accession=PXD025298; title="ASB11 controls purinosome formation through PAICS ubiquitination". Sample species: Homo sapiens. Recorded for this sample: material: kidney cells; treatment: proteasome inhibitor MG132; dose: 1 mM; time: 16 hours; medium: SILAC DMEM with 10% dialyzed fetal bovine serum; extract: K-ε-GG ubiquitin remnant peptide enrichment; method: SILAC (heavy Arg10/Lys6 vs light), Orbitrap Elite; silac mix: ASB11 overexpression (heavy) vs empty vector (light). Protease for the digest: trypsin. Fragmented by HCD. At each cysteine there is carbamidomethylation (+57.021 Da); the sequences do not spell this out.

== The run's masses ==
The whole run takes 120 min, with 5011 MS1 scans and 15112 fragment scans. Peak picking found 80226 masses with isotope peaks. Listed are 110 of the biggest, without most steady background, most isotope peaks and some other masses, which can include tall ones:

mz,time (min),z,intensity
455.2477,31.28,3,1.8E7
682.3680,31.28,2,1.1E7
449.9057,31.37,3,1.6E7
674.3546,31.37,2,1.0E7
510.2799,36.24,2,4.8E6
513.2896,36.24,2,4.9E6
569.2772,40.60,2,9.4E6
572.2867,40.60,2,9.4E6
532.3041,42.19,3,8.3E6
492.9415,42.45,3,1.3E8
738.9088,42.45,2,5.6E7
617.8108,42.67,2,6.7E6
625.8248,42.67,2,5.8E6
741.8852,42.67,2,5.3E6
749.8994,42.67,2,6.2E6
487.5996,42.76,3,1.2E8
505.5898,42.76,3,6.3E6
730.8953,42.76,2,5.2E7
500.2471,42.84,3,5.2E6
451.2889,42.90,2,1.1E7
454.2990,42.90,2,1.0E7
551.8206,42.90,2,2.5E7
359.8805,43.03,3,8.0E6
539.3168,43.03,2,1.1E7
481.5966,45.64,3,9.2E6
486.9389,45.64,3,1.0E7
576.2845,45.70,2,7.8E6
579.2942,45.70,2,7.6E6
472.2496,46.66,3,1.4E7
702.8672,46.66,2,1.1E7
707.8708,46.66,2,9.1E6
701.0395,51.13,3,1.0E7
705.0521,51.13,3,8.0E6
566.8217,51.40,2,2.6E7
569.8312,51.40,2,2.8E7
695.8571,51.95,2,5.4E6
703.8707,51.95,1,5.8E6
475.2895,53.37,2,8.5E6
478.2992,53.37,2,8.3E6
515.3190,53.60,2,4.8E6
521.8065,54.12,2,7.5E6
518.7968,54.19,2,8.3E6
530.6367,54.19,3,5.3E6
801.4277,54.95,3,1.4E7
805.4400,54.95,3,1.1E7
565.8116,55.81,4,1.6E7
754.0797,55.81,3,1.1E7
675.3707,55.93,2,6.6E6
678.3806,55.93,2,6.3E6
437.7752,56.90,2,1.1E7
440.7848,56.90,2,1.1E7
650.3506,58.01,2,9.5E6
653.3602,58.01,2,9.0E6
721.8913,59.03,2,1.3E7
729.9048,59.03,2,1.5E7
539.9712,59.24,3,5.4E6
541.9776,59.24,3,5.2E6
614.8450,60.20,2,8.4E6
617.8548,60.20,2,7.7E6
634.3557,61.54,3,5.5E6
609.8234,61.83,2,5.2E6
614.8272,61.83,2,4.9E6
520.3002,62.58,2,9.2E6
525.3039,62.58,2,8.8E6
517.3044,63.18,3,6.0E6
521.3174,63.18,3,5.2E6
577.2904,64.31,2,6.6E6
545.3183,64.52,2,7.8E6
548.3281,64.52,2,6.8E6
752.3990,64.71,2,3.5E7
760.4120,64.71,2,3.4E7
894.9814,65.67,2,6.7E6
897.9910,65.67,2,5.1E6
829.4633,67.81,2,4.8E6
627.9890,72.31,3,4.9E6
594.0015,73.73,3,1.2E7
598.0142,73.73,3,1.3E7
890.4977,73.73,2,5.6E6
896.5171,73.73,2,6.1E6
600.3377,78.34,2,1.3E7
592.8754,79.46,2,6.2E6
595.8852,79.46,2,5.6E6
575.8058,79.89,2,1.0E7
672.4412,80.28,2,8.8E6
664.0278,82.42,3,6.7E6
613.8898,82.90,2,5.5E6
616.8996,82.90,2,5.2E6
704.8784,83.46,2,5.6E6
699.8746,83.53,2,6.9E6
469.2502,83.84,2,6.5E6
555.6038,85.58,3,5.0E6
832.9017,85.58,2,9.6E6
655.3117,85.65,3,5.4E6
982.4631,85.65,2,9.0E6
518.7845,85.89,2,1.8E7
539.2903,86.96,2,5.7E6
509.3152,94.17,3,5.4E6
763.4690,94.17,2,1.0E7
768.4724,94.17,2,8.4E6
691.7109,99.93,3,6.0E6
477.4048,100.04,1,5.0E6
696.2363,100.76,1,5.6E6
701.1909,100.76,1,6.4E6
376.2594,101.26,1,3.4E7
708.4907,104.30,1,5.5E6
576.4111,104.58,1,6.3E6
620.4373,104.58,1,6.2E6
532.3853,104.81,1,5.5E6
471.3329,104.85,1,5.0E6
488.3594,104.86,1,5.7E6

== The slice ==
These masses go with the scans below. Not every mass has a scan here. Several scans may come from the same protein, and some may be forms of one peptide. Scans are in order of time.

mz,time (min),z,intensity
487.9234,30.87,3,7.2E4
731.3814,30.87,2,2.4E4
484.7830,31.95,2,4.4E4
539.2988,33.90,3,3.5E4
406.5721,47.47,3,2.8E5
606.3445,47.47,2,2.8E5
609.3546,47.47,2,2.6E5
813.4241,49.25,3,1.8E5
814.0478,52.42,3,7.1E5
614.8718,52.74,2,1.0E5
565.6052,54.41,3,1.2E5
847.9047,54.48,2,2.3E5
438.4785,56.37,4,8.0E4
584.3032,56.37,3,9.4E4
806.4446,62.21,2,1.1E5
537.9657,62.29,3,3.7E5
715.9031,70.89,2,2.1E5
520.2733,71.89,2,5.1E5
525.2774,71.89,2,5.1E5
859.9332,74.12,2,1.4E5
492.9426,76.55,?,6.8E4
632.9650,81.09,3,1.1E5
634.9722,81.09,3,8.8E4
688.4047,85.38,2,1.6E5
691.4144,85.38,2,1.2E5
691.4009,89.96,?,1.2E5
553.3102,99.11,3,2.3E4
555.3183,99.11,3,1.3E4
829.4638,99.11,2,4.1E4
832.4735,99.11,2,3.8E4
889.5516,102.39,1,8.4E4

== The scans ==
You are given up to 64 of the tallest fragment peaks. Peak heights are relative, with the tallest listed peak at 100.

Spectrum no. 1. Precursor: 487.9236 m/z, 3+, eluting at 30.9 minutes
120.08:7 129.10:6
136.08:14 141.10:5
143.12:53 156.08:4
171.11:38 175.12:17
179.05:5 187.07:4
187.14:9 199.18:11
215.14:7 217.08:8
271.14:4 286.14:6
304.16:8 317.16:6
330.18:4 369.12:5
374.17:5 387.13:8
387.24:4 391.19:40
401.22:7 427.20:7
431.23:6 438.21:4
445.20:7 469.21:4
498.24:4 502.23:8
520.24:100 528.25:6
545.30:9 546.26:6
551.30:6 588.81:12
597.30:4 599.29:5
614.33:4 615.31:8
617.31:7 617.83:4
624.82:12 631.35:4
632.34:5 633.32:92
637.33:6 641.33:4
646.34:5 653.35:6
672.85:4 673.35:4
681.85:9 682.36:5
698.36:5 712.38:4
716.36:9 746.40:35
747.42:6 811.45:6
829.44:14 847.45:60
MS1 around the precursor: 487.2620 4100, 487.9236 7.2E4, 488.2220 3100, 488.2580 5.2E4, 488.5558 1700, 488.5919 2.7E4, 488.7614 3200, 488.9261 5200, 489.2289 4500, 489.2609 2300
Labelled peaks:
175.12 y1
304.16 y2
391.19 y3
520.24 y4
633.32 y5
317.16 y5^2
746.40 y6
847.45 y7
545.30 y8^2
588.81 y9^2
431.23 y10^3
681.85 y11^2
171.11 b2
286.14 b3
615.31 b5
716.36 b6
829.44 b7
374.17 y3-NH3
502.23 y4-H2O
597.30 b5-H2O
143.12 a2
187.07 AD internal
187.14 TL-CO internal
215.14 TL internal
217.08 ES internal
330.18 SK[+114.0429] internal
427.20 DSK[+114.0429]-H2O internal
445.20 DSK[+114.0429] internal
546.26 DSK[+114.0429]T internal
747.42 y6 M+1
Suggested sequence: VADSK[+114.0429]TLLESER
Match probability: 0.99

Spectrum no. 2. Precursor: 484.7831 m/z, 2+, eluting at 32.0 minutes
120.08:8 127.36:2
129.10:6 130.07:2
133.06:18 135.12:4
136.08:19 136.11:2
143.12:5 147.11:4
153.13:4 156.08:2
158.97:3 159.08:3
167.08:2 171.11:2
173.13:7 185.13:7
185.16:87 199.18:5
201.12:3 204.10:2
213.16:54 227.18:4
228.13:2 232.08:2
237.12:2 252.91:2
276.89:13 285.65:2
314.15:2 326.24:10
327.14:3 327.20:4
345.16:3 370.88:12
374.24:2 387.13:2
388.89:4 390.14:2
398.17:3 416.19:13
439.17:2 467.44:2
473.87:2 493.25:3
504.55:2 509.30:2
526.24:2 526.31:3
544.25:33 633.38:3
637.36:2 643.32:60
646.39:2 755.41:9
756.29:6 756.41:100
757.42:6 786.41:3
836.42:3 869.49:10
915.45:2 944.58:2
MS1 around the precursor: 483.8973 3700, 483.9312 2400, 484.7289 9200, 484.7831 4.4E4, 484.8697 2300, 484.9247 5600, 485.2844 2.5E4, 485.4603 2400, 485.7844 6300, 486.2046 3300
Labelled peaks:
185.13 y1
345.16 y2
416.19 y3
544.25 y4
643.32 y5
756.41 y6
869.49 y7
213.16 b2
326.24 b3
526.24 y4-H2O
185.16 a2
199.18 II-CO internal
227.18 II internal
228.13 VQ internal
232.08 AC internal
Suggested sequence: VIIVQACR[+10.0083]
Match probability: 0.99

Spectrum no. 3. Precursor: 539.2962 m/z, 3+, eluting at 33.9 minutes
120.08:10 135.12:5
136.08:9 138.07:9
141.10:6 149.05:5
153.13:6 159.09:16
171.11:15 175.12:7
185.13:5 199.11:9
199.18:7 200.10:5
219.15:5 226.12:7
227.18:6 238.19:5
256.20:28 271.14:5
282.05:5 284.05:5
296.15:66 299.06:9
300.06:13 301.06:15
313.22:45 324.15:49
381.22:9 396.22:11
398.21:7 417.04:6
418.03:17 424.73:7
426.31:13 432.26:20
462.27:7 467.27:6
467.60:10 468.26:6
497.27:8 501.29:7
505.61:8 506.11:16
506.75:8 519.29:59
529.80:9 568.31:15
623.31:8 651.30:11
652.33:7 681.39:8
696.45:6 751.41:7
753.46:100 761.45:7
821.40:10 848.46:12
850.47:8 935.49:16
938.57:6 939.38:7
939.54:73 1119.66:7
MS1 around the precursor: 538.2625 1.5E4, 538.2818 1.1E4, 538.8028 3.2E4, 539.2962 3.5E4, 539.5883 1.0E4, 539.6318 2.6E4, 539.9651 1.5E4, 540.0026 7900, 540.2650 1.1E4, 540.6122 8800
Labelled peaks:
175.12 y1
432.26 y4
519.29 y5
381.22 y6^2
848.46 y7
424.73 y7^2
935.49 y8
468.26 y8^2
505.61 y14^3
199.11 b2
398.21 b4
497.27 b5
568.31 b6
681.39 b7
171.11 a2
396.22 PQAV internal
467.27 PQAVA internal
Suggested sequence: TPQAVALSSK[+114.0429]SGLSR
Match probability: 0.99

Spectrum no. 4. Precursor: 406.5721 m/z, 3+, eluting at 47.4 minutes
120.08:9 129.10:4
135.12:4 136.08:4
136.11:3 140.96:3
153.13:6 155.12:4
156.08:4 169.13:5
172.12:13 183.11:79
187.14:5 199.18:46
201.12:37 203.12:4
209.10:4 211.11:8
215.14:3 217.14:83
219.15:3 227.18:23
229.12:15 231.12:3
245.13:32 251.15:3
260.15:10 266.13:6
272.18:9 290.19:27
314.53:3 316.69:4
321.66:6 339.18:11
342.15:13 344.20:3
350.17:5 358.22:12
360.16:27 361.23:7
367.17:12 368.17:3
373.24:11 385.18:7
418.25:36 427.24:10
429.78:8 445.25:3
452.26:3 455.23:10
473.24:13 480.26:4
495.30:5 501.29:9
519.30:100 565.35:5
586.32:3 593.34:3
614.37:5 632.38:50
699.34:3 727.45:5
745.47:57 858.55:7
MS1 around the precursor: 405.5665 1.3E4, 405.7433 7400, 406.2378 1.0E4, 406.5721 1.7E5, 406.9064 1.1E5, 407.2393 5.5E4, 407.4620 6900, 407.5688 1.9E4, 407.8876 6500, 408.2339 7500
Labelled peaks:
153.13 y1
290.19 y2
361.23 y3
418.25 y4
519.30 y5
260.15 y5^2
632.38 y6
316.69 y6^2
745.47 y7
373.24 y7^2
858.55 y8
429.78 y8^2
495.30 y9^2
229.12 b2
360.16 b3
473.24 b4
135.12 y1-H2O
136.11 y1-NH3
272.18 y2-H2O
344.20 y3-NH3
501.29 y5-H2O
251.15 y5-H2O^2
614.37 y6-H2O
727.45 y7-H2O
211.11 b2-H2O
342.15 b3-H2O
455.23 b4-H2O
201.12 a2
445.25 a4
187.14 IT-CO internal
199.18 IL-CO internal
203.12 VM-CO internal
209.10 AH internal
215.14 IT internal
217.14 MI-CO internal
227.18 IL internal
231.12 VM internal
245.13 MI internal
266.13 GAH internal
358.22 MIL internal
367.17 TGAH internal
368.17 TGAH internal M+1
Suggested sequence: EVMILITGAHK[+6.0201]
Match probability: 0.99

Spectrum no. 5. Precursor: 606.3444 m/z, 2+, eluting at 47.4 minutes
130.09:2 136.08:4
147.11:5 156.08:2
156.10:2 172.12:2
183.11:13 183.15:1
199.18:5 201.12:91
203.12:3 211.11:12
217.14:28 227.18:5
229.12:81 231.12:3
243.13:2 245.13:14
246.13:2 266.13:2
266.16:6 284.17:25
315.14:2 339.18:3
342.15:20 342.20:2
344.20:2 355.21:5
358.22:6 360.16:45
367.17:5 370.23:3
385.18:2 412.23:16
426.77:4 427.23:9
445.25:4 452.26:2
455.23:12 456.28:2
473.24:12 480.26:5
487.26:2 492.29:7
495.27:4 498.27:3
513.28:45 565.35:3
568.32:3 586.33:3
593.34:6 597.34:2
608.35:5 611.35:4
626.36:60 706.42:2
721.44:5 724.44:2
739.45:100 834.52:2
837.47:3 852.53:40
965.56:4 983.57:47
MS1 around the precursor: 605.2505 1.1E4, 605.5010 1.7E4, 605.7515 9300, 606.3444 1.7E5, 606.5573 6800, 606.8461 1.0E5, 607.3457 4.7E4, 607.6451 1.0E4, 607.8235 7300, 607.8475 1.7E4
Compared with scan 4, this peptide measures about 6.02 Da lighter. The peaks in common include that scan's b2, b3 and b4. Shifted by that mass: that scan's y1 to 147.11, y2 to 284.17, y3 to 355.21, y4 to 412.23, y5 to 513.28.
Labelled peaks:
147.11 y1
284.17 y2
355.21 y3
412.23 y4
513.28 y5
626.36 y6
739.45 y7
370.23 y7^2
852.53 y8
426.77 y8^2
983.57 y9
492.29 y9^2
229.12 b2
360.16 b3
473.24 b4
586.33 b5
130.09 y1-NH3
266.16 y2-H2O
495.27 y5-H2O
608.35 y6-H2O
721.44 y7-H2O
834.52 y8-H2O
965.56 y9-H2O
211.11 b2-H2O
342.15 b3-H2O
455.23 b4-H2O
568.32 b5-H2O
201.12 a2
445.25 a4
597.34 precursor-H2O^2
199.18 IL-CO internal
203.12 VM-CO internal
217.14 MI-CO internal
227.18 IL internal
231.12 VM internal
245.13 MI internal
266.13 GAH internal
344.20 VMI internal
358.22 MIL internal
367.17 TGAH internal
246.13 MI internal M+1
Suggested sequence: EVMILITGAHK
Match probability: 0.99

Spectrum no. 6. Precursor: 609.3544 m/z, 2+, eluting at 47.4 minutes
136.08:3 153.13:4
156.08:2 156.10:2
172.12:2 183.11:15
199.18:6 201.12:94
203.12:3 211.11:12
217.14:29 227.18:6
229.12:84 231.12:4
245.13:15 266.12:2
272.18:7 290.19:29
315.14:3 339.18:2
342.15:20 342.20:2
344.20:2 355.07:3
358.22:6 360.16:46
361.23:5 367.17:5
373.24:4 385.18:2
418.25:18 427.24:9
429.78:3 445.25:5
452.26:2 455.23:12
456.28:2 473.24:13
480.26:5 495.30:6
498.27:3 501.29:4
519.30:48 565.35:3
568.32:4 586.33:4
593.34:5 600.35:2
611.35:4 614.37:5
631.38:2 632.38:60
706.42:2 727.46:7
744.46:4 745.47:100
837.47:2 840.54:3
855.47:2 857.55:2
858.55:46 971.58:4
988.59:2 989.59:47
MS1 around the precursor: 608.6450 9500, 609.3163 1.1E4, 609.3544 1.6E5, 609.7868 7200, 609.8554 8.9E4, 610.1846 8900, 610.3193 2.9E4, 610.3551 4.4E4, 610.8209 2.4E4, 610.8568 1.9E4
Same neutral mass as scan 4, in a different charge state and at about the same time. The peaks in common include scan 4's y4, y5, y6, y7, y7^2, y8, y8^2 and y9^2.
Labelled peaks:
153.13 y1
290.19 y2
361.23 y3
418.25 y4
519.30 y5
632.38 y6
745.47 y7
373.24 y7^2
858.55 y8
429.78 y8^2
989.59 y9
495.30 y9^2
229.12 b2
360.16 b3
473.24 b4
586.33 b5
272.18 y2-H2O
344.20 y3-NH3
501.29 y5-H2O
614.37 y6-H2O
727.46 y7-H2O
840.54 y8-H2O
971.58 y9-H2O
211.11 b2-H2O
342.15 b3-H2O
455.23 b4-H2O
568.32 b5-H2O
201.12 a2
445.25 a4
600.35 precursor-H2O^2
199.18 IL-CO internal
203.12 VM-CO internal
217.14 MI-CO internal
227.18 IL internal
231.12 VM internal
245.13 MI internal
266.12 GAH internal
358.22 MIL internal
367.17 TGAH internal
Suggested sequence: EVMILITGAHK[+6.0201]
Match probability: 0.99

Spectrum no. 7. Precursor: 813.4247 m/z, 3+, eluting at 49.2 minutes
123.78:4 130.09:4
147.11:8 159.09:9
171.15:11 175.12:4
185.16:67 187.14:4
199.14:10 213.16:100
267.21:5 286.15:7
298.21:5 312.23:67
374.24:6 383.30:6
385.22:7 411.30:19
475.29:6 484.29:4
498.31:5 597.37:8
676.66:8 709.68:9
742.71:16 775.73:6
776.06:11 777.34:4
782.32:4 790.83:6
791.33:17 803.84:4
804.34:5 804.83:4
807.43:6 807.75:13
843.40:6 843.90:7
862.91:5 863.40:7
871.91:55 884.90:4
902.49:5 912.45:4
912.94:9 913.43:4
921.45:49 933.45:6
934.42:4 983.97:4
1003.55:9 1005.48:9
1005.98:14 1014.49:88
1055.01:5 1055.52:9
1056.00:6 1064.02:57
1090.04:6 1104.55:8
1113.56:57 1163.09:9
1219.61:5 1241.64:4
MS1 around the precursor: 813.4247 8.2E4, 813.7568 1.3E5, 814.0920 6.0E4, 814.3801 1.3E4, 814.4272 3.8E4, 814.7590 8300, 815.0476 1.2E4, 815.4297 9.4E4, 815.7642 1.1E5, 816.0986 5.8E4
Labelled peaks: none made
Suggested sequence: unknown

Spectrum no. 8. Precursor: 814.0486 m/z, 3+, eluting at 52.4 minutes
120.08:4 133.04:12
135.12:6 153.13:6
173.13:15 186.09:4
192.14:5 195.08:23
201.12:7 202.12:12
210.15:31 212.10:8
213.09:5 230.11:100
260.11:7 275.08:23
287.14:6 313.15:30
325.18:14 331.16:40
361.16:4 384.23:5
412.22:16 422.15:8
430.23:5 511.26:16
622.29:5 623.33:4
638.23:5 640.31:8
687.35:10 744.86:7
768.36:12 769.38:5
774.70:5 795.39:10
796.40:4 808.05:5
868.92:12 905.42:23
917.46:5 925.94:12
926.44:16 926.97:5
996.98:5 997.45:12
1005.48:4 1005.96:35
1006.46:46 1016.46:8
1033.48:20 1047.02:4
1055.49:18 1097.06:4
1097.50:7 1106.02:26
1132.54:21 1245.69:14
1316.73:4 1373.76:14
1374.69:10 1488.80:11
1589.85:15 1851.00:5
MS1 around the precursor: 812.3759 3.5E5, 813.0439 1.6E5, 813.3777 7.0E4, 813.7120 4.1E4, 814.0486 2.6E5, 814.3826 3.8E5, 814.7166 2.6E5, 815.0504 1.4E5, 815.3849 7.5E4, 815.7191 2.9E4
Labelled peaks:
153.13 y1
210.15 y2
325.18 y3
511.26 y4
640.31 y5
768.36 y6
905.42 y7
1033.48 y8
1132.54 y9
687.35 y12^2
744.86 y13^2
795.39 y14^2
868.92 y15^2
925.94 y16^2
1005.96 y17^2
1055.49 y18^2
1106.02 y19^2
230.11 b2
331.16 b3
430.23 b4
135.12 y1-H2O
192.14 y2-H2O
622.29 y5-H2O
1016.46 y8-NH3
997.45 y17-NH3^2
1097.50 y19-NH3^2
212.10 b2-H2O
213.09 b2-NH3
313.15 b3-H2O
412.22 b4-H2O
202.12 a2
808.05 precursor-H2O^3
173.13 TV-CO internal
201.12 TV internal
260.11 VC internal
275.08 CN internal
361.16 TVC internal
422.15 CNF internal
120.08 imm. F
133.04 imm. C(cam)
926.44 y16^2 M+1
1006.46 y17^2 M+1
Suggested sequence: TQTVCNFTDGALVQHQEWDGK[+6.0201]
Match probability: 0.99

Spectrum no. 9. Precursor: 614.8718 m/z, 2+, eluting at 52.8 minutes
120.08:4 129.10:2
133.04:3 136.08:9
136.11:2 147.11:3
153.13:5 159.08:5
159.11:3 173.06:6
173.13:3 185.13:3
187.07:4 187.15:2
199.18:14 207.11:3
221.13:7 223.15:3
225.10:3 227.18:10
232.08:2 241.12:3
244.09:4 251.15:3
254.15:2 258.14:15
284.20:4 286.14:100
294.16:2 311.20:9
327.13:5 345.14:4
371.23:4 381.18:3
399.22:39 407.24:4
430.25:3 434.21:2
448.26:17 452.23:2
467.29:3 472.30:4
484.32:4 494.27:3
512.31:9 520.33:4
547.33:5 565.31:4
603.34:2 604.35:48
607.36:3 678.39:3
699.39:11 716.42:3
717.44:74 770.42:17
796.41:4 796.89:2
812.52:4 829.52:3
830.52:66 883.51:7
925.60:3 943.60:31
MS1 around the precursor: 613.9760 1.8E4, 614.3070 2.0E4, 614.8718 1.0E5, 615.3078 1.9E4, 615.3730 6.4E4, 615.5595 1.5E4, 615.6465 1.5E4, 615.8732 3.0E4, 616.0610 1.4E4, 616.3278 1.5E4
Labelled peaks:
153.13 y1
311.20 y3
448.26 y4
547.33 y5
604.35 y6
717.44 y7
830.52 y8
943.60 y9
472.30 y9^2
173.06 b2
286.14 b3
399.22 b4
512.31 b5
136.11 y1-NH3
430.25 y4-H2O
925.60 y9-H2O
258.14 a3
371.23 a4
484.32 a5
159.08 SA internal
199.18 LL-CO internal
225.10 HS internal
227.18 LL internal
284.20 GLL internal
294.16 GVH internal
407.24 IGVH internal
Suggested sequence: DGLLIIGVHSAK[+6.0201]
Match probability: 0.99

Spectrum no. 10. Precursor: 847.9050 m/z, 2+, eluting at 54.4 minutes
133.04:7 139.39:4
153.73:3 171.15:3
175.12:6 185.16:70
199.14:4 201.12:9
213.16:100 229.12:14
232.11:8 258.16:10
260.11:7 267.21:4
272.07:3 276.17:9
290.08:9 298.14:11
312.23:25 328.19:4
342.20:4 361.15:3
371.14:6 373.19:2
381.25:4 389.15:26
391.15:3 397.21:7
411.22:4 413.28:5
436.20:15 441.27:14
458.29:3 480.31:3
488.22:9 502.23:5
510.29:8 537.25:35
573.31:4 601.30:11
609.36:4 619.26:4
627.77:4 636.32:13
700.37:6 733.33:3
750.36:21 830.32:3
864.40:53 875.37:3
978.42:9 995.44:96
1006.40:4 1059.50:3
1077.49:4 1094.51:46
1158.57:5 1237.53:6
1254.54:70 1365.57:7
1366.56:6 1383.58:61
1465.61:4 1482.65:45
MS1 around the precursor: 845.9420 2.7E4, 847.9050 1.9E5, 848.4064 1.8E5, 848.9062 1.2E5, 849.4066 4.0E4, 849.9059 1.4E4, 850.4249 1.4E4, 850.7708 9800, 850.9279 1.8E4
Labelled peaks:
175.12 y1
276.17 y2
436.20 y3
537.25 y4
636.32 y5
750.36 y6
864.40 y7
995.44 y8
1094.51 y9
1254.54 y10
627.77 y10^2
1383.58 y11
1482.65 y12
213.16 b2
312.23 b3
441.27 b4
601.30 b5
700.37 b6
1059.50 b9
1158.57 b10
258.16 y2-H2O
733.33 y6-NH3
978.42 y8-NH3
619.26 y10-NH3^2
1365.57 y11-H2O
1366.56 y11-NH3
1465.61 y12-NH3
185.16 a2
413.28 a4
573.31 a5
171.15 VV-CO internal
199.14 VV internal
201.12 VT internal
229.12 VE internal
232.11 CV-CO internal
260.11 CV internal
272.07 EC-H2O internal
290.08 EC internal
328.19 VVE internal
361.15 VTC internal
371.14 VEC-H2O internal
389.15 VEC internal
391.15 CVM internal
488.22 VVEC internal
133.04 imm. C(cam)
Suggested sequence: LVVECVMNNVTCTR
Match probability: 0.99

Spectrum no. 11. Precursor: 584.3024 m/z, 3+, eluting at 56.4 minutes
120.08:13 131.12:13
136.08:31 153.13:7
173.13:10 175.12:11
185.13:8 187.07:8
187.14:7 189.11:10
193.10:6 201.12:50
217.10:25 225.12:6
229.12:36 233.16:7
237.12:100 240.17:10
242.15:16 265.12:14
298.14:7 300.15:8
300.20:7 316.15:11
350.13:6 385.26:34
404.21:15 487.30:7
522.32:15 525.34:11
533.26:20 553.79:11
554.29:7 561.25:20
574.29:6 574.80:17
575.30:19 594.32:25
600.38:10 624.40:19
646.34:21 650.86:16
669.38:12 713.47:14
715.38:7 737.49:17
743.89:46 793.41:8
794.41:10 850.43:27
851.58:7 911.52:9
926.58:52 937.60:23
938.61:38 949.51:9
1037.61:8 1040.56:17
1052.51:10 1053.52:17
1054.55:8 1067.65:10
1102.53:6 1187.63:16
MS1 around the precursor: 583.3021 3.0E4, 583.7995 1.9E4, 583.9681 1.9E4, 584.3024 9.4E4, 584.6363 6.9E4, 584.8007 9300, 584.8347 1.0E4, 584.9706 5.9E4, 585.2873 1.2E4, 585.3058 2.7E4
Labelled peaks:
175.12 y1
385.26 y3
522.32 y4
669.38 y5
911.52 y6
1040.56 y7
1187.63 y8
594.32 y8^2
650.86 y9^2
715.38 y10^2
743.89 y11^2
265.12 b2
237.12 a2
300.15 GEI internal
350.13 YGE internal
120.08 imm. F
136.08 imm. Y
Suggested sequence: TYGEIFEK[+114.0429]FHPIR
Match probability: 0.99

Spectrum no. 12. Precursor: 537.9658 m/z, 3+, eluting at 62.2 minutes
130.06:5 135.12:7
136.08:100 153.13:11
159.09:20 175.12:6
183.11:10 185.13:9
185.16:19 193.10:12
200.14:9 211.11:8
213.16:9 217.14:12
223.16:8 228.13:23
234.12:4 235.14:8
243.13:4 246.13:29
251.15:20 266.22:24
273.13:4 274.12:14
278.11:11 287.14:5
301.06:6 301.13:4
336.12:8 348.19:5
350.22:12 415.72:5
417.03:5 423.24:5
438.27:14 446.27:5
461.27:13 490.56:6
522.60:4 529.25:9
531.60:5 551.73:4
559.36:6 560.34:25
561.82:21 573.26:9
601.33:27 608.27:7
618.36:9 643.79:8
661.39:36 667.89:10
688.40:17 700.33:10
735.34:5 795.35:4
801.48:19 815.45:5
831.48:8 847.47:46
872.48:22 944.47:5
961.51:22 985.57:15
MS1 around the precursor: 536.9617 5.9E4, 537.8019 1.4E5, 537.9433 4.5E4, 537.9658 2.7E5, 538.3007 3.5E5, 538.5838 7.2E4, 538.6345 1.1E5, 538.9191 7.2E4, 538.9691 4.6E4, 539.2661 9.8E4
Labelled peaks:
153.13 y1
266.22 y2
438.27 y4
601.33 y5
815.45 y7
872.48 y8
985.57 y9
561.82 y10^2
618.36 y11^2
667.89 y12^2
278.11 b3
135.12 y1-H2O
336.12 YGD internal
350.22 VLH internal
136.08 imm. Y
Suggested sequence: GGYVLHIGTIYGDLK[+6.0201]
Match probability: 0.99

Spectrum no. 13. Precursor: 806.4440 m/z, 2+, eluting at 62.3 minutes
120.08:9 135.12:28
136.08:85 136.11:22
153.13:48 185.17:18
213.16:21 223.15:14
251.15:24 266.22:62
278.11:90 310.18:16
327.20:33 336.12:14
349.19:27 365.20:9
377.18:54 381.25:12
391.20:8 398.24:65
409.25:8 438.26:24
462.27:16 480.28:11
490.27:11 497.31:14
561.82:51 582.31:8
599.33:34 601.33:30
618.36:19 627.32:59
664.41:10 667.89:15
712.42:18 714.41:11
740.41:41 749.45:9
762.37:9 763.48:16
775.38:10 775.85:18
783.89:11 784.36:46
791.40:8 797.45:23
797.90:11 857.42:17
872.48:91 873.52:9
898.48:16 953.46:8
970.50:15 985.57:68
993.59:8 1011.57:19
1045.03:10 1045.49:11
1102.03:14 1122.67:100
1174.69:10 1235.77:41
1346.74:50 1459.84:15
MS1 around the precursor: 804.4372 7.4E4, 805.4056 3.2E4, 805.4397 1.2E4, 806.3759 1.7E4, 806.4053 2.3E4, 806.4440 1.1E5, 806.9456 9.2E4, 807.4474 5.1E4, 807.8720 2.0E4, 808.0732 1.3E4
The same neutral mass as scan 12, at another charge and at about the same time. The peaks in common include that scan's y2, y4, y5, y8, y9, y10^2, y11^2 and y12^2.
Labelled peaks:
153.13 y1
266.22 y2
381.25 y3
438.26 y4
601.33 y5
714.41 y6
872.48 y8
985.57 y9
561.82 y10^2
618.36 y11^2
667.89 y12^2
278.11 b3
377.18 b4
490.27 b5
627.32 b6
740.41 b7
898.48 b9
1011.57 b10
135.12 y1-H2O
136.11 y1-NH3
349.19 a4
462.27 a5
599.33 a6
712.42 a7
185.17 VL-CO internal
213.16 VL internal
223.15 LH-CO internal
251.15 LH internal
336.12 YGD internal
136.08 imm. Y
Suggested sequence: GGYVLHIGTIYGDLK[+6.0201]
Match probability: 0.99

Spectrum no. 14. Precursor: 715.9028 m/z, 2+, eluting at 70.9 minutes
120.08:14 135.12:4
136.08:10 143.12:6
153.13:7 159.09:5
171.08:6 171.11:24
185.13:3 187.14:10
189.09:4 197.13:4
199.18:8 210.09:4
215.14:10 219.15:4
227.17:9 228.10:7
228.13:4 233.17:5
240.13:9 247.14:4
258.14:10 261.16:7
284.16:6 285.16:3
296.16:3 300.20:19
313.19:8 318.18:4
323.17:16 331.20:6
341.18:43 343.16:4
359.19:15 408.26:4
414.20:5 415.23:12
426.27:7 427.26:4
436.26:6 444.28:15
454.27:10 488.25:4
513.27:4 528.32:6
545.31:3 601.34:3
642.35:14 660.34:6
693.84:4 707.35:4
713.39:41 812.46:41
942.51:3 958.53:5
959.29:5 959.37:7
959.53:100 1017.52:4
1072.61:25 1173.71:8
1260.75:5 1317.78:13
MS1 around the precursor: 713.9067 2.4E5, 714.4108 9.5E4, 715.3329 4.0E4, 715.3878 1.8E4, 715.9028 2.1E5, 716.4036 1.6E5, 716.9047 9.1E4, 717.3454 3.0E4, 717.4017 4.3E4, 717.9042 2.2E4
Labelled peaks:
153.13 y1
300.20 y2
415.23 y3
528.32 y4
642.35 y5
713.39 y6
812.46 y7
959.53 y8
1072.61 y9
171.11 b2
258.14 b3
359.19 b4
135.12 y1-H2O
942.51 y8-NH3
240.13 b3-H2O
341.18 b4-H2O
454.27 b5-H2O
601.34 b6-H2O
143.12 a2
331.20 a4
171.08 ST-H2O internal
187.14 TI-CO internal
189.09 ST internal
197.13 TI-H2O internal
215.14 TI internal
219.15 FV-CO internal
228.13 NL internal
233.17 IF-CO internal
247.14 FV internal
261.16 IF internal
285.16 VAN internal
318.18 FVA internal
343.16 NLD internal
414.20 ANLD internal
120.08 imm. F
Suggested sequence: LGSTIFVANLDFK[+6.0201]
Match probability: 0.99

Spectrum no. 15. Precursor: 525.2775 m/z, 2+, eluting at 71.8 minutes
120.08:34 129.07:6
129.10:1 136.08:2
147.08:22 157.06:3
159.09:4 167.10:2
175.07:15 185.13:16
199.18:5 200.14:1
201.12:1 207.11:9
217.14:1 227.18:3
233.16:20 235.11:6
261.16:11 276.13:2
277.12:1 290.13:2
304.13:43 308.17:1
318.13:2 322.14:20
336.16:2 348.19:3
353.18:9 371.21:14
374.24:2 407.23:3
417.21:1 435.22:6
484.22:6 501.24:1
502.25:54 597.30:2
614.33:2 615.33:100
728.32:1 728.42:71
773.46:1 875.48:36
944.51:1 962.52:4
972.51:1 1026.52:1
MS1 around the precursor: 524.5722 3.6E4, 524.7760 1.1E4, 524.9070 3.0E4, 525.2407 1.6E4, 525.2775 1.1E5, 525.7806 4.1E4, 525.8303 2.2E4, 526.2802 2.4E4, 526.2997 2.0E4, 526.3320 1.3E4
Labelled peaks:
185.13 y1
371.21 y2
502.25 y3
615.33 y4
308.17 y4^2
728.42 y5
875.48 y6
962.52 y7
175.07 b2
322.14 b3
435.22 b4
944.51 y7-H2O
157.06 b2-H2O
304.13 b3-H2O
417.21 b4-H2O
147.08 a2
407.23 a4
199.18 LI-CO internal
207.11 SF-CO internal
227.18 LI internal
233.16 FL-CO internal
235.11 SF internal
261.16 FL internal
290.13 MW-CO internal
318.13 MW internal
348.19 SFL internal
374.24 FLI internal
120.08 imm. F
159.09 imm. W
Suggested sequence: SSFLIMWR[+10.0083]
Match probability: 0.99

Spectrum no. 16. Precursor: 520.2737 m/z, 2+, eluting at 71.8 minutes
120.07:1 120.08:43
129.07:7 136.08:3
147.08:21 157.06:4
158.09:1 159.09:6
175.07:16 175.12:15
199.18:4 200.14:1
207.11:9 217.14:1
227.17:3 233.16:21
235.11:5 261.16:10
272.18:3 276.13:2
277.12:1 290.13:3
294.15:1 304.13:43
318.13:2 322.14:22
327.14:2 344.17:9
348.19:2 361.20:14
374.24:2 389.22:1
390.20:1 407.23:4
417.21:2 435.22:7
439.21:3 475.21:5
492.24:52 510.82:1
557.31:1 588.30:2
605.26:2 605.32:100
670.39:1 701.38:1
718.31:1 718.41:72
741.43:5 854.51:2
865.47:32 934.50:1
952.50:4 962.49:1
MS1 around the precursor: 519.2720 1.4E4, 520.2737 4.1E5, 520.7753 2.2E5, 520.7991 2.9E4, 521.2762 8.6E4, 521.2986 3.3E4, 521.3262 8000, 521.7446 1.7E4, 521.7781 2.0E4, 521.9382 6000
Compared with scan 15, this peptide measures about 10.01 Da lighter. Shared peaks include that scan's b2, b3 and b4. Shifted by that mass: scan 15's y1 to 175.12, y2 to 361.20, y3 to 492.24, y4 to 605.32, y5 to 718.41.
Labelled peaks:
175.12 y1
361.20 y2
492.24 y3
605.32 y4
718.41 y5
865.47 y6
952.50 y7
175.07 b2
322.14 b3
435.22 b4
158.09 y1-NH3
344.17 y2-NH3
475.21 y3-NH3
588.30 y4-NH3
701.38 y5-NH3
934.50 y7-H2O
157.06 b2-H2O
304.13 b3-H2O
417.21 b4-H2O
147.08 a2
294.15 a3
407.23 a4
199.18 LI-CO internal
207.11 SF-CO internal
227.17 LI internal
233.16 FL-CO internal
235.11 SF internal
261.16 FL internal
290.13 MW-CO internal
318.13 MW internal
348.19 SFL internal
374.24 FLI internal
120.08 imm. F
159.09 imm. W
Suggested sequence: SSFLIMWR
Match probability: 0.99

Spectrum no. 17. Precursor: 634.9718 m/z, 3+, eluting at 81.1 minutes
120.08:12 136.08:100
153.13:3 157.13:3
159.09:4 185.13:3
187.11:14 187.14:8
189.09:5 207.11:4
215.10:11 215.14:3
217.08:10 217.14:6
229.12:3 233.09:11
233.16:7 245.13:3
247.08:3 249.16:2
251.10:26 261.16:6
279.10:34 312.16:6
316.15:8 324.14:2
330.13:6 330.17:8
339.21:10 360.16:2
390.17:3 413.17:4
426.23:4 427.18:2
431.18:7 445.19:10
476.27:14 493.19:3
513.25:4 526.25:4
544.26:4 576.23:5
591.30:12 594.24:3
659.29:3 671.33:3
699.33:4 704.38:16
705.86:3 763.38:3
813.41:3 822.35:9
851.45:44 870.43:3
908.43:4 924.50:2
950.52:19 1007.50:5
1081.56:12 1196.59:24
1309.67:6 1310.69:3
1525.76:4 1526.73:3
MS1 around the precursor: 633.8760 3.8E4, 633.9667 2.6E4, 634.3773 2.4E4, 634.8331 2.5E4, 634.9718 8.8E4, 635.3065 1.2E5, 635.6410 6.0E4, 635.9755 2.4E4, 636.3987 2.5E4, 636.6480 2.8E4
Labelled peaks:
153.13 y1
339.21 y2
476.27 y3
591.30 y4
704.38 y5
851.45 y6
426.23 y6^2
950.52 y7
1081.56 y8
1196.59 y9
1309.67 y10
705.86 y11^2
763.38 y12^2
870.43 y14^2
279.10 b2
493.19 b4
594.24 b5
822.35 b7
360.16 b3-H2O
576.23 b5-H2O
251.10 a2
187.11 DV-CO internal
187.14 TL-CO internal
189.09 DT-CO internal
215.10 DV internal
215.14 TL internal
217.08 DT internal
229.12 LD internal
233.16 FL-CO internal
247.08 DM internal
261.16 FL internal
312.16 DTL-H2O internal
316.15 VDT internal
324.14 HW internal
330.13 DVD internal
330.17 DTL internal
431.18 DVDT internal
445.19 DTLD internal
513.25 FLDH internal
120.08 imm. F
136.08 imm. Y
159.09 imm. W
1310.69 y10 M+1
Suggested sequence: YDVDTLDMVFLDHWK[+6.0201]
Match probability: 0.99

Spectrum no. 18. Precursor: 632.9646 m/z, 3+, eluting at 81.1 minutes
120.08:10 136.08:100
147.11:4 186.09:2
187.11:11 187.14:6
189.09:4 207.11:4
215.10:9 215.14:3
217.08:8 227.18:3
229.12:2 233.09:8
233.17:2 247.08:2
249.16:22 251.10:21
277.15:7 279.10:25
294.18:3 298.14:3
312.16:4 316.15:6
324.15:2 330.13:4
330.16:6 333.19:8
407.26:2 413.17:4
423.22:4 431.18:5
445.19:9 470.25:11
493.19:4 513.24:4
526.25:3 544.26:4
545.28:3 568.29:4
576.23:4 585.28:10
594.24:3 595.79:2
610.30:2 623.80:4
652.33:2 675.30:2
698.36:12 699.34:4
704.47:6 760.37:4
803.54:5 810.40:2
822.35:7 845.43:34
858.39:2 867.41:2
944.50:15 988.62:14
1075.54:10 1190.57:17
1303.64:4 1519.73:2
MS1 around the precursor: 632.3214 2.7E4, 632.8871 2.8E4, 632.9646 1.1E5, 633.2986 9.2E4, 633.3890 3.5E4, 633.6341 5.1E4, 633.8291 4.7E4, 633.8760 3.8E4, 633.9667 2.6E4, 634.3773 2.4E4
Relative to scan 17, the neutral mass is about 6.02 Da lighter. Shared peaks include scan 17's b2, b4, b5 and b7. Shifted by that mass: scan 17's y1 to 147.11, y2 to 333.19, y3 to 470.25, y4 to 585.28, y5 to 698.36.
Labelled peaks:
147.11 y1
333.19 y2
470.25 y3
585.28 y4
698.36 y5
845.43 y6
423.22 y6^2
944.50 y7
1075.54 y8
1190.57 y9
595.79 y9^2
1303.64 y10
652.33 y10^2
1519.73 y12
760.37 y12^2
867.41 y14^2
279.10 b2
493.19 b4
594.24 b5
822.35 b7
576.23 b5-H2O
251.10 a2
187.11 DV-CO internal
187.14 TL-CO internal
189.09 DT-CO internal
215.10 DV internal
215.14 TL internal
217.08 DT internal
229.12 LD internal
247.08 DM internal
298.14 VDT-H2O internal
312.16 DTL-H2O internal
316.15 VDT internal
324.15 HW internal
330.13 DVD internal
330.16 DTL internal
431.18 DVDT internal
445.19 DTLD internal
513.24 FLDH internal
120.08 imm. F
136.08 imm. Y
Suggested sequence: YDVDTLDMVFLDHWK
Match probability: 0.99

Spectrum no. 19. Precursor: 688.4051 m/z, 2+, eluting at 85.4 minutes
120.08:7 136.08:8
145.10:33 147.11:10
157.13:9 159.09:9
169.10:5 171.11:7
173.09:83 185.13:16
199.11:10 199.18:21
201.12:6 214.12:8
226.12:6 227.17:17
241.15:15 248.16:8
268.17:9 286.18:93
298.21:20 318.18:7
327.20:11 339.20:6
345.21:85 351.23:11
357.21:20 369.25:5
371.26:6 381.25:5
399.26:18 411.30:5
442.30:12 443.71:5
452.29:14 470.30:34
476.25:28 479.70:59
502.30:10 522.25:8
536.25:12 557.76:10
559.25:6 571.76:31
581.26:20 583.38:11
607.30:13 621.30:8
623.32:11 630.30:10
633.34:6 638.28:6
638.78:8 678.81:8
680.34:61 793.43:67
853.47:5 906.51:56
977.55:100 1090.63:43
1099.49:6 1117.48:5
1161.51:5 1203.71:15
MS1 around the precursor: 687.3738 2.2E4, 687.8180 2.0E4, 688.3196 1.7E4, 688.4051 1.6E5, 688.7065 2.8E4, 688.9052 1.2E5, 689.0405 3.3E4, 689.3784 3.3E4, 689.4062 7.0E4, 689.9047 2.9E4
Labelled peaks:
147.11 y1
248.16 y2
345.21 y3
476.25 y4
623.32 y5
680.34 y6
793.43 y7
906.51 y8
977.55 y9
1090.63 y10
1203.71 y11
173.09 b2
286.18 b3
399.26 b4
470.30 b5
583.38 b6
327.20 y3-H2O
268.17 b3-H2O
381.25 b4-H2O
452.29 b5-H2O
145.10 a2
371.26 a4
442.30 a5
157.13 AL-CO internal
171.11 IG internal
185.13 AL internal
199.11 PT internal
199.18 LL-CO internal
227.17 LL internal
298.21 ALL internal
318.18 IGF internal
369.25 ALLA internal
411.30 LLAI internal
120.08 imm. F
Suggested sequence: TALLAIIGFMPTK
Match probability: 0.99

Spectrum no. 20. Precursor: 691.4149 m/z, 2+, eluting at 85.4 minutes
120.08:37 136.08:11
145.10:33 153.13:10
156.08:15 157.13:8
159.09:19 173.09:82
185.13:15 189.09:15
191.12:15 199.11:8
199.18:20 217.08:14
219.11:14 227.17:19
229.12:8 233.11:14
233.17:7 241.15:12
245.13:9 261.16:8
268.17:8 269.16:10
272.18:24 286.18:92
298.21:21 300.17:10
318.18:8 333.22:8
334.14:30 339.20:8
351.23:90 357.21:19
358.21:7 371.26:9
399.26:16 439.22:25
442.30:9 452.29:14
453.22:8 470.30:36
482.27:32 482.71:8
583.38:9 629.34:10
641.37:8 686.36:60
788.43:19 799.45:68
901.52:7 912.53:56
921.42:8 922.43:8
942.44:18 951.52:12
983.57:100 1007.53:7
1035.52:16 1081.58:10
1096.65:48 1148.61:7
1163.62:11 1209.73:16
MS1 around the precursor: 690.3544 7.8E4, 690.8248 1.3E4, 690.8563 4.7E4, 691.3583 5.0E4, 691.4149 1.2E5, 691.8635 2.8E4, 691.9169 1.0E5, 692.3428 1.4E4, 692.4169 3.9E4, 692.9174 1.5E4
Compared with scan 19, this peptide measures about 6.02 Da heavier. The peaks in common include scan 19's b2, b3, b4, b5 and b6. Moved by the same mass: that scan's y1 to 153.13, y3 to 351.23, y4 to 482.27, y5 to 629.34, y6 to 686.36.
Labelled peaks:
153.13 y1
351.23 y3
482.27 y4
629.34 y5
686.36 y6
799.45 y7
912.53 y8
983.57 y9
1096.65 y10
1209.73 y11
173.09 b2
286.18 b3
399.26 b4
470.30 b5
583.38 b6
333.22 y3-H2O
268.17 b3-H2O
452.29 b5-H2O
145.10 a2
371.26 a4
442.30 a5
157.13 AL-CO internal
185.13 AL internal
199.11 PT internal
199.18 LL-CO internal
227.17 LL internal
298.21 ALL internal
318.18 IGF internal
120.08 imm. F
Suggested sequence: TALLAIIGFMPTK[+6.0201]
Match probability: 0.99

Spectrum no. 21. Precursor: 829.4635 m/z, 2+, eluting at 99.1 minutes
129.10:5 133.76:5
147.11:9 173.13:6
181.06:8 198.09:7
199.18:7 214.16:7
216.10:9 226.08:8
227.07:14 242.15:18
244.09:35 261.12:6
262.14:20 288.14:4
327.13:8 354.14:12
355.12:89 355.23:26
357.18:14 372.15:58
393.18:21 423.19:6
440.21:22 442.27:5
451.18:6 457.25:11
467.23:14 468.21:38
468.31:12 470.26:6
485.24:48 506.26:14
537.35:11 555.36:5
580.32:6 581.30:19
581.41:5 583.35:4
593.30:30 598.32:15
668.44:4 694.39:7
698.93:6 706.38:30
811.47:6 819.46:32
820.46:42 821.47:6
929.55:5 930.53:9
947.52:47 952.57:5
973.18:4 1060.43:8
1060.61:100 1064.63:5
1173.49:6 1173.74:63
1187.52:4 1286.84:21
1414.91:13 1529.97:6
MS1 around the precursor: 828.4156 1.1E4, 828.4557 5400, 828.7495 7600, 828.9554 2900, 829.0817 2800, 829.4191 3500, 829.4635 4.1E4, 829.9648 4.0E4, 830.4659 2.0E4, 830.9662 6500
Labelled peaks:
147.11 y1
262.14 y2
393.18 y3
506.26 y4
593.30 y5
706.38 y6
819.46 y7
947.52 y8
1060.61 y9
244.09 b2
372.15 b3
485.24 b4
598.32 b5
129.10 y1-H2O
226.08 b2-H2O
227.07 b2-NH3
354.14 b3-H2O
355.12 b3-NH3
467.23 b4-H2O
468.21 b4-NH3
580.32 b5-H2O
216.10 a2
457.25 a4
820.46 precursor-H2O^2
214.16 QL-CO internal
242.15 QL internal
355.23 QLI internal
357.18 DQL internal
442.27 QIIS internal
468.31 QLIL internal
470.26 DQLI internal
Suggested sequence: QDQLILQIISLMDK
Match probability: 0.99

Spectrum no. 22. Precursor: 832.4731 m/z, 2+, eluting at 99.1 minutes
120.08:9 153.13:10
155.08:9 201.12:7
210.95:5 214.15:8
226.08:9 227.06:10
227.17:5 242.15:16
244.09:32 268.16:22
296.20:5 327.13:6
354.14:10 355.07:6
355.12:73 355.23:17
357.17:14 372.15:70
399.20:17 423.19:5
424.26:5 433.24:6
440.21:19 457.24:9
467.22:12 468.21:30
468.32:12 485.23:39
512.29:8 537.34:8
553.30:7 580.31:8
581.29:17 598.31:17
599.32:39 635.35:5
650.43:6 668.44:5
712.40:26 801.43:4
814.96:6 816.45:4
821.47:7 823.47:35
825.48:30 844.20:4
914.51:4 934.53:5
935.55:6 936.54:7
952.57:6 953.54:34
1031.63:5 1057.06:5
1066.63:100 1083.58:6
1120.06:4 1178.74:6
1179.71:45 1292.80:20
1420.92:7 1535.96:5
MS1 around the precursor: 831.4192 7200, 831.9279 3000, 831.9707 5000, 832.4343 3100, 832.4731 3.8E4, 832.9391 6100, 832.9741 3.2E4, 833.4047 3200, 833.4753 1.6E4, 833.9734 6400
Compared with scan 21, the neutral mass is about 6.02 Da heavier. The peaks in common include that scan's b2, b3, b4 and b5. Shifted by that mass: scan 21's y1 to 153.13, y2 to 268.16, y3 to 399.20, y4 to 512.29, y5 to 599.32.
Labelled peaks:
153.13 y1
268.16 y2
399.20 y3
512.29 y4
599.32 y5
712.40 y6
825.48 y7
953.54 y8
1066.63 y9
1179.71 y10
1292.80 y11
244.09 b2
372.15 b3
485.23 b4
598.31 b5
226.08 b2-H2O
227.06 b2-NH3
354.14 b3-H2O
355.12 b3-NH3
467.22 b4-H2O
468.21 b4-NH3
580.31 b5-H2O
581.29 b5-NH3
934.53 b8-H2O
457.24 a4
823.47 precursor-H2O^2
201.12 IS internal
214.15 QL-CO internal
227.17 LI internal
242.15 QL internal
355.23 QLI internal
357.17 DQL internal
468.32 QLIL internal
Suggested sequence: QDQLILQIISLMDK[+6.0201]
Match probability: 0.99

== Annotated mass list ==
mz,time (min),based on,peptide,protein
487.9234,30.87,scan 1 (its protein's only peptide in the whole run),VADSK[+114.0429]TLLESER,RNASEH2A (rests on one peptide)
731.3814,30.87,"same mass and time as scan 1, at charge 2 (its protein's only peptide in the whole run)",VADSK[+114.0429]TLLESER,RNASEH2A (rests on one peptide)
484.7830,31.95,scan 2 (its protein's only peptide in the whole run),VIIVQACR[+10.0083],CASP4 (or a close relative) (rests on one peptide)
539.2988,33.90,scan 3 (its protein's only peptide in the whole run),TPQAVALSSK[+114.0429]SGLSR,CYC1 (rests on one peptide)
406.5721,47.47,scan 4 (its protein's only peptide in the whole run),EVMILITGAHK[+6.0201],GNPDA1 (or a close relative) (rests on one peptide)
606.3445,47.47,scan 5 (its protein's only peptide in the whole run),EVMILITGAHK,GNPDA1 (or a close relative) (rests on one peptide)
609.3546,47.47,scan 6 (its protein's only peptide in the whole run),EVMILITGAHK[+6.0201],GNPDA1 (or a close relative) (rests on one peptide)
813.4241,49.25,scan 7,not assigned,-
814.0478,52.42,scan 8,TQTVCNFTDGALVQHQEWDGK[+6.0201],FABP5 (or a close relative)
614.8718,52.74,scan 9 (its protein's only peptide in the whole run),DGLLIIGVHSAK[+6.0201],NHLRC2 (rests on one peptide)
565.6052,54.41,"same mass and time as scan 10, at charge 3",LVVECVMNNVTCTR,FABP5
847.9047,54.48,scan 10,LVVECVMNNVTCTR,FABP5
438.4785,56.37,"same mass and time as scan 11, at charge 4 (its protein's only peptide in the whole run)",TYGEIFEK[+114.0429]FHPIR,NDUFC2 (rests on one peptide)
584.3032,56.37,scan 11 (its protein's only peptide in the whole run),TYGEIFEK[+114.0429]FHPIR,NDUFC2 (rests on one peptide)
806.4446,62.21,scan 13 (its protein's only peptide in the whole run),GGYVLHIGTIYGDLK[+6.0201],AARS1 (rests on one peptide)
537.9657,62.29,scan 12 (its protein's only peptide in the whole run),GGYVLHIGTIYGDLK[+6.0201],AARS1 (rests on one peptide)
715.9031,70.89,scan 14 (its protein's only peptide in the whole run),LGSTIFVANLDFK[+6.0201],MYEF2 (rests on one peptide)
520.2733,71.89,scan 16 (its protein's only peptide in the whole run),SSFLIMWR,VPS25 (rests on one peptide)
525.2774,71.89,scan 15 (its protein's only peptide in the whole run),SSFLIMWR[+10.0083],VPS25 (rests on one peptide)
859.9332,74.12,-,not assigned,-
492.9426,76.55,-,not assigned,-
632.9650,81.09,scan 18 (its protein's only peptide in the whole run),YDVDTLDMVFLDHWK,COMT (rests on one peptide)
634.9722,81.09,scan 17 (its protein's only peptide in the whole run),YDVDTLDMVFLDHWK[+6.0201],COMT (rests on one peptide)
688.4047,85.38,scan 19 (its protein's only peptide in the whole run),TALLAIIGFMPTK,UBE2J1 (rests on one peptide)
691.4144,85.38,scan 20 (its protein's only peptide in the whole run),TALLAIIGFMPTK[+6.0201],UBE2J1 (rests on one peptide)
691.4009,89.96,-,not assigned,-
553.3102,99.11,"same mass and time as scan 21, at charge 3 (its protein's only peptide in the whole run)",QDQLILQIISLMDK,PIK3C3 (rests on one peptide)
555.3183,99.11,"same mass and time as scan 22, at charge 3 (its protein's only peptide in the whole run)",QDQLILQIISLMDK[+6.0201],PIK3C3 (rests on one peptide)
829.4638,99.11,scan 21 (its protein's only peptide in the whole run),QDQLILQIISLMDK,PIK3C3 (rests on one peptide)
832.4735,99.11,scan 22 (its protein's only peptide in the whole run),QDQLILQIISLMDK[+6.0201],PIK3C3 (rests on one peptide)
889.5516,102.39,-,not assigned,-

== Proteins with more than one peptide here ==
- Scans 8 and 10: 2 peptides of Fatty acid-binding protein 5 (FABP5, Q01469). These scans cover residues 83-103 and 116-129 of its 135 residues. 1 of the peptides could also come from a close relative.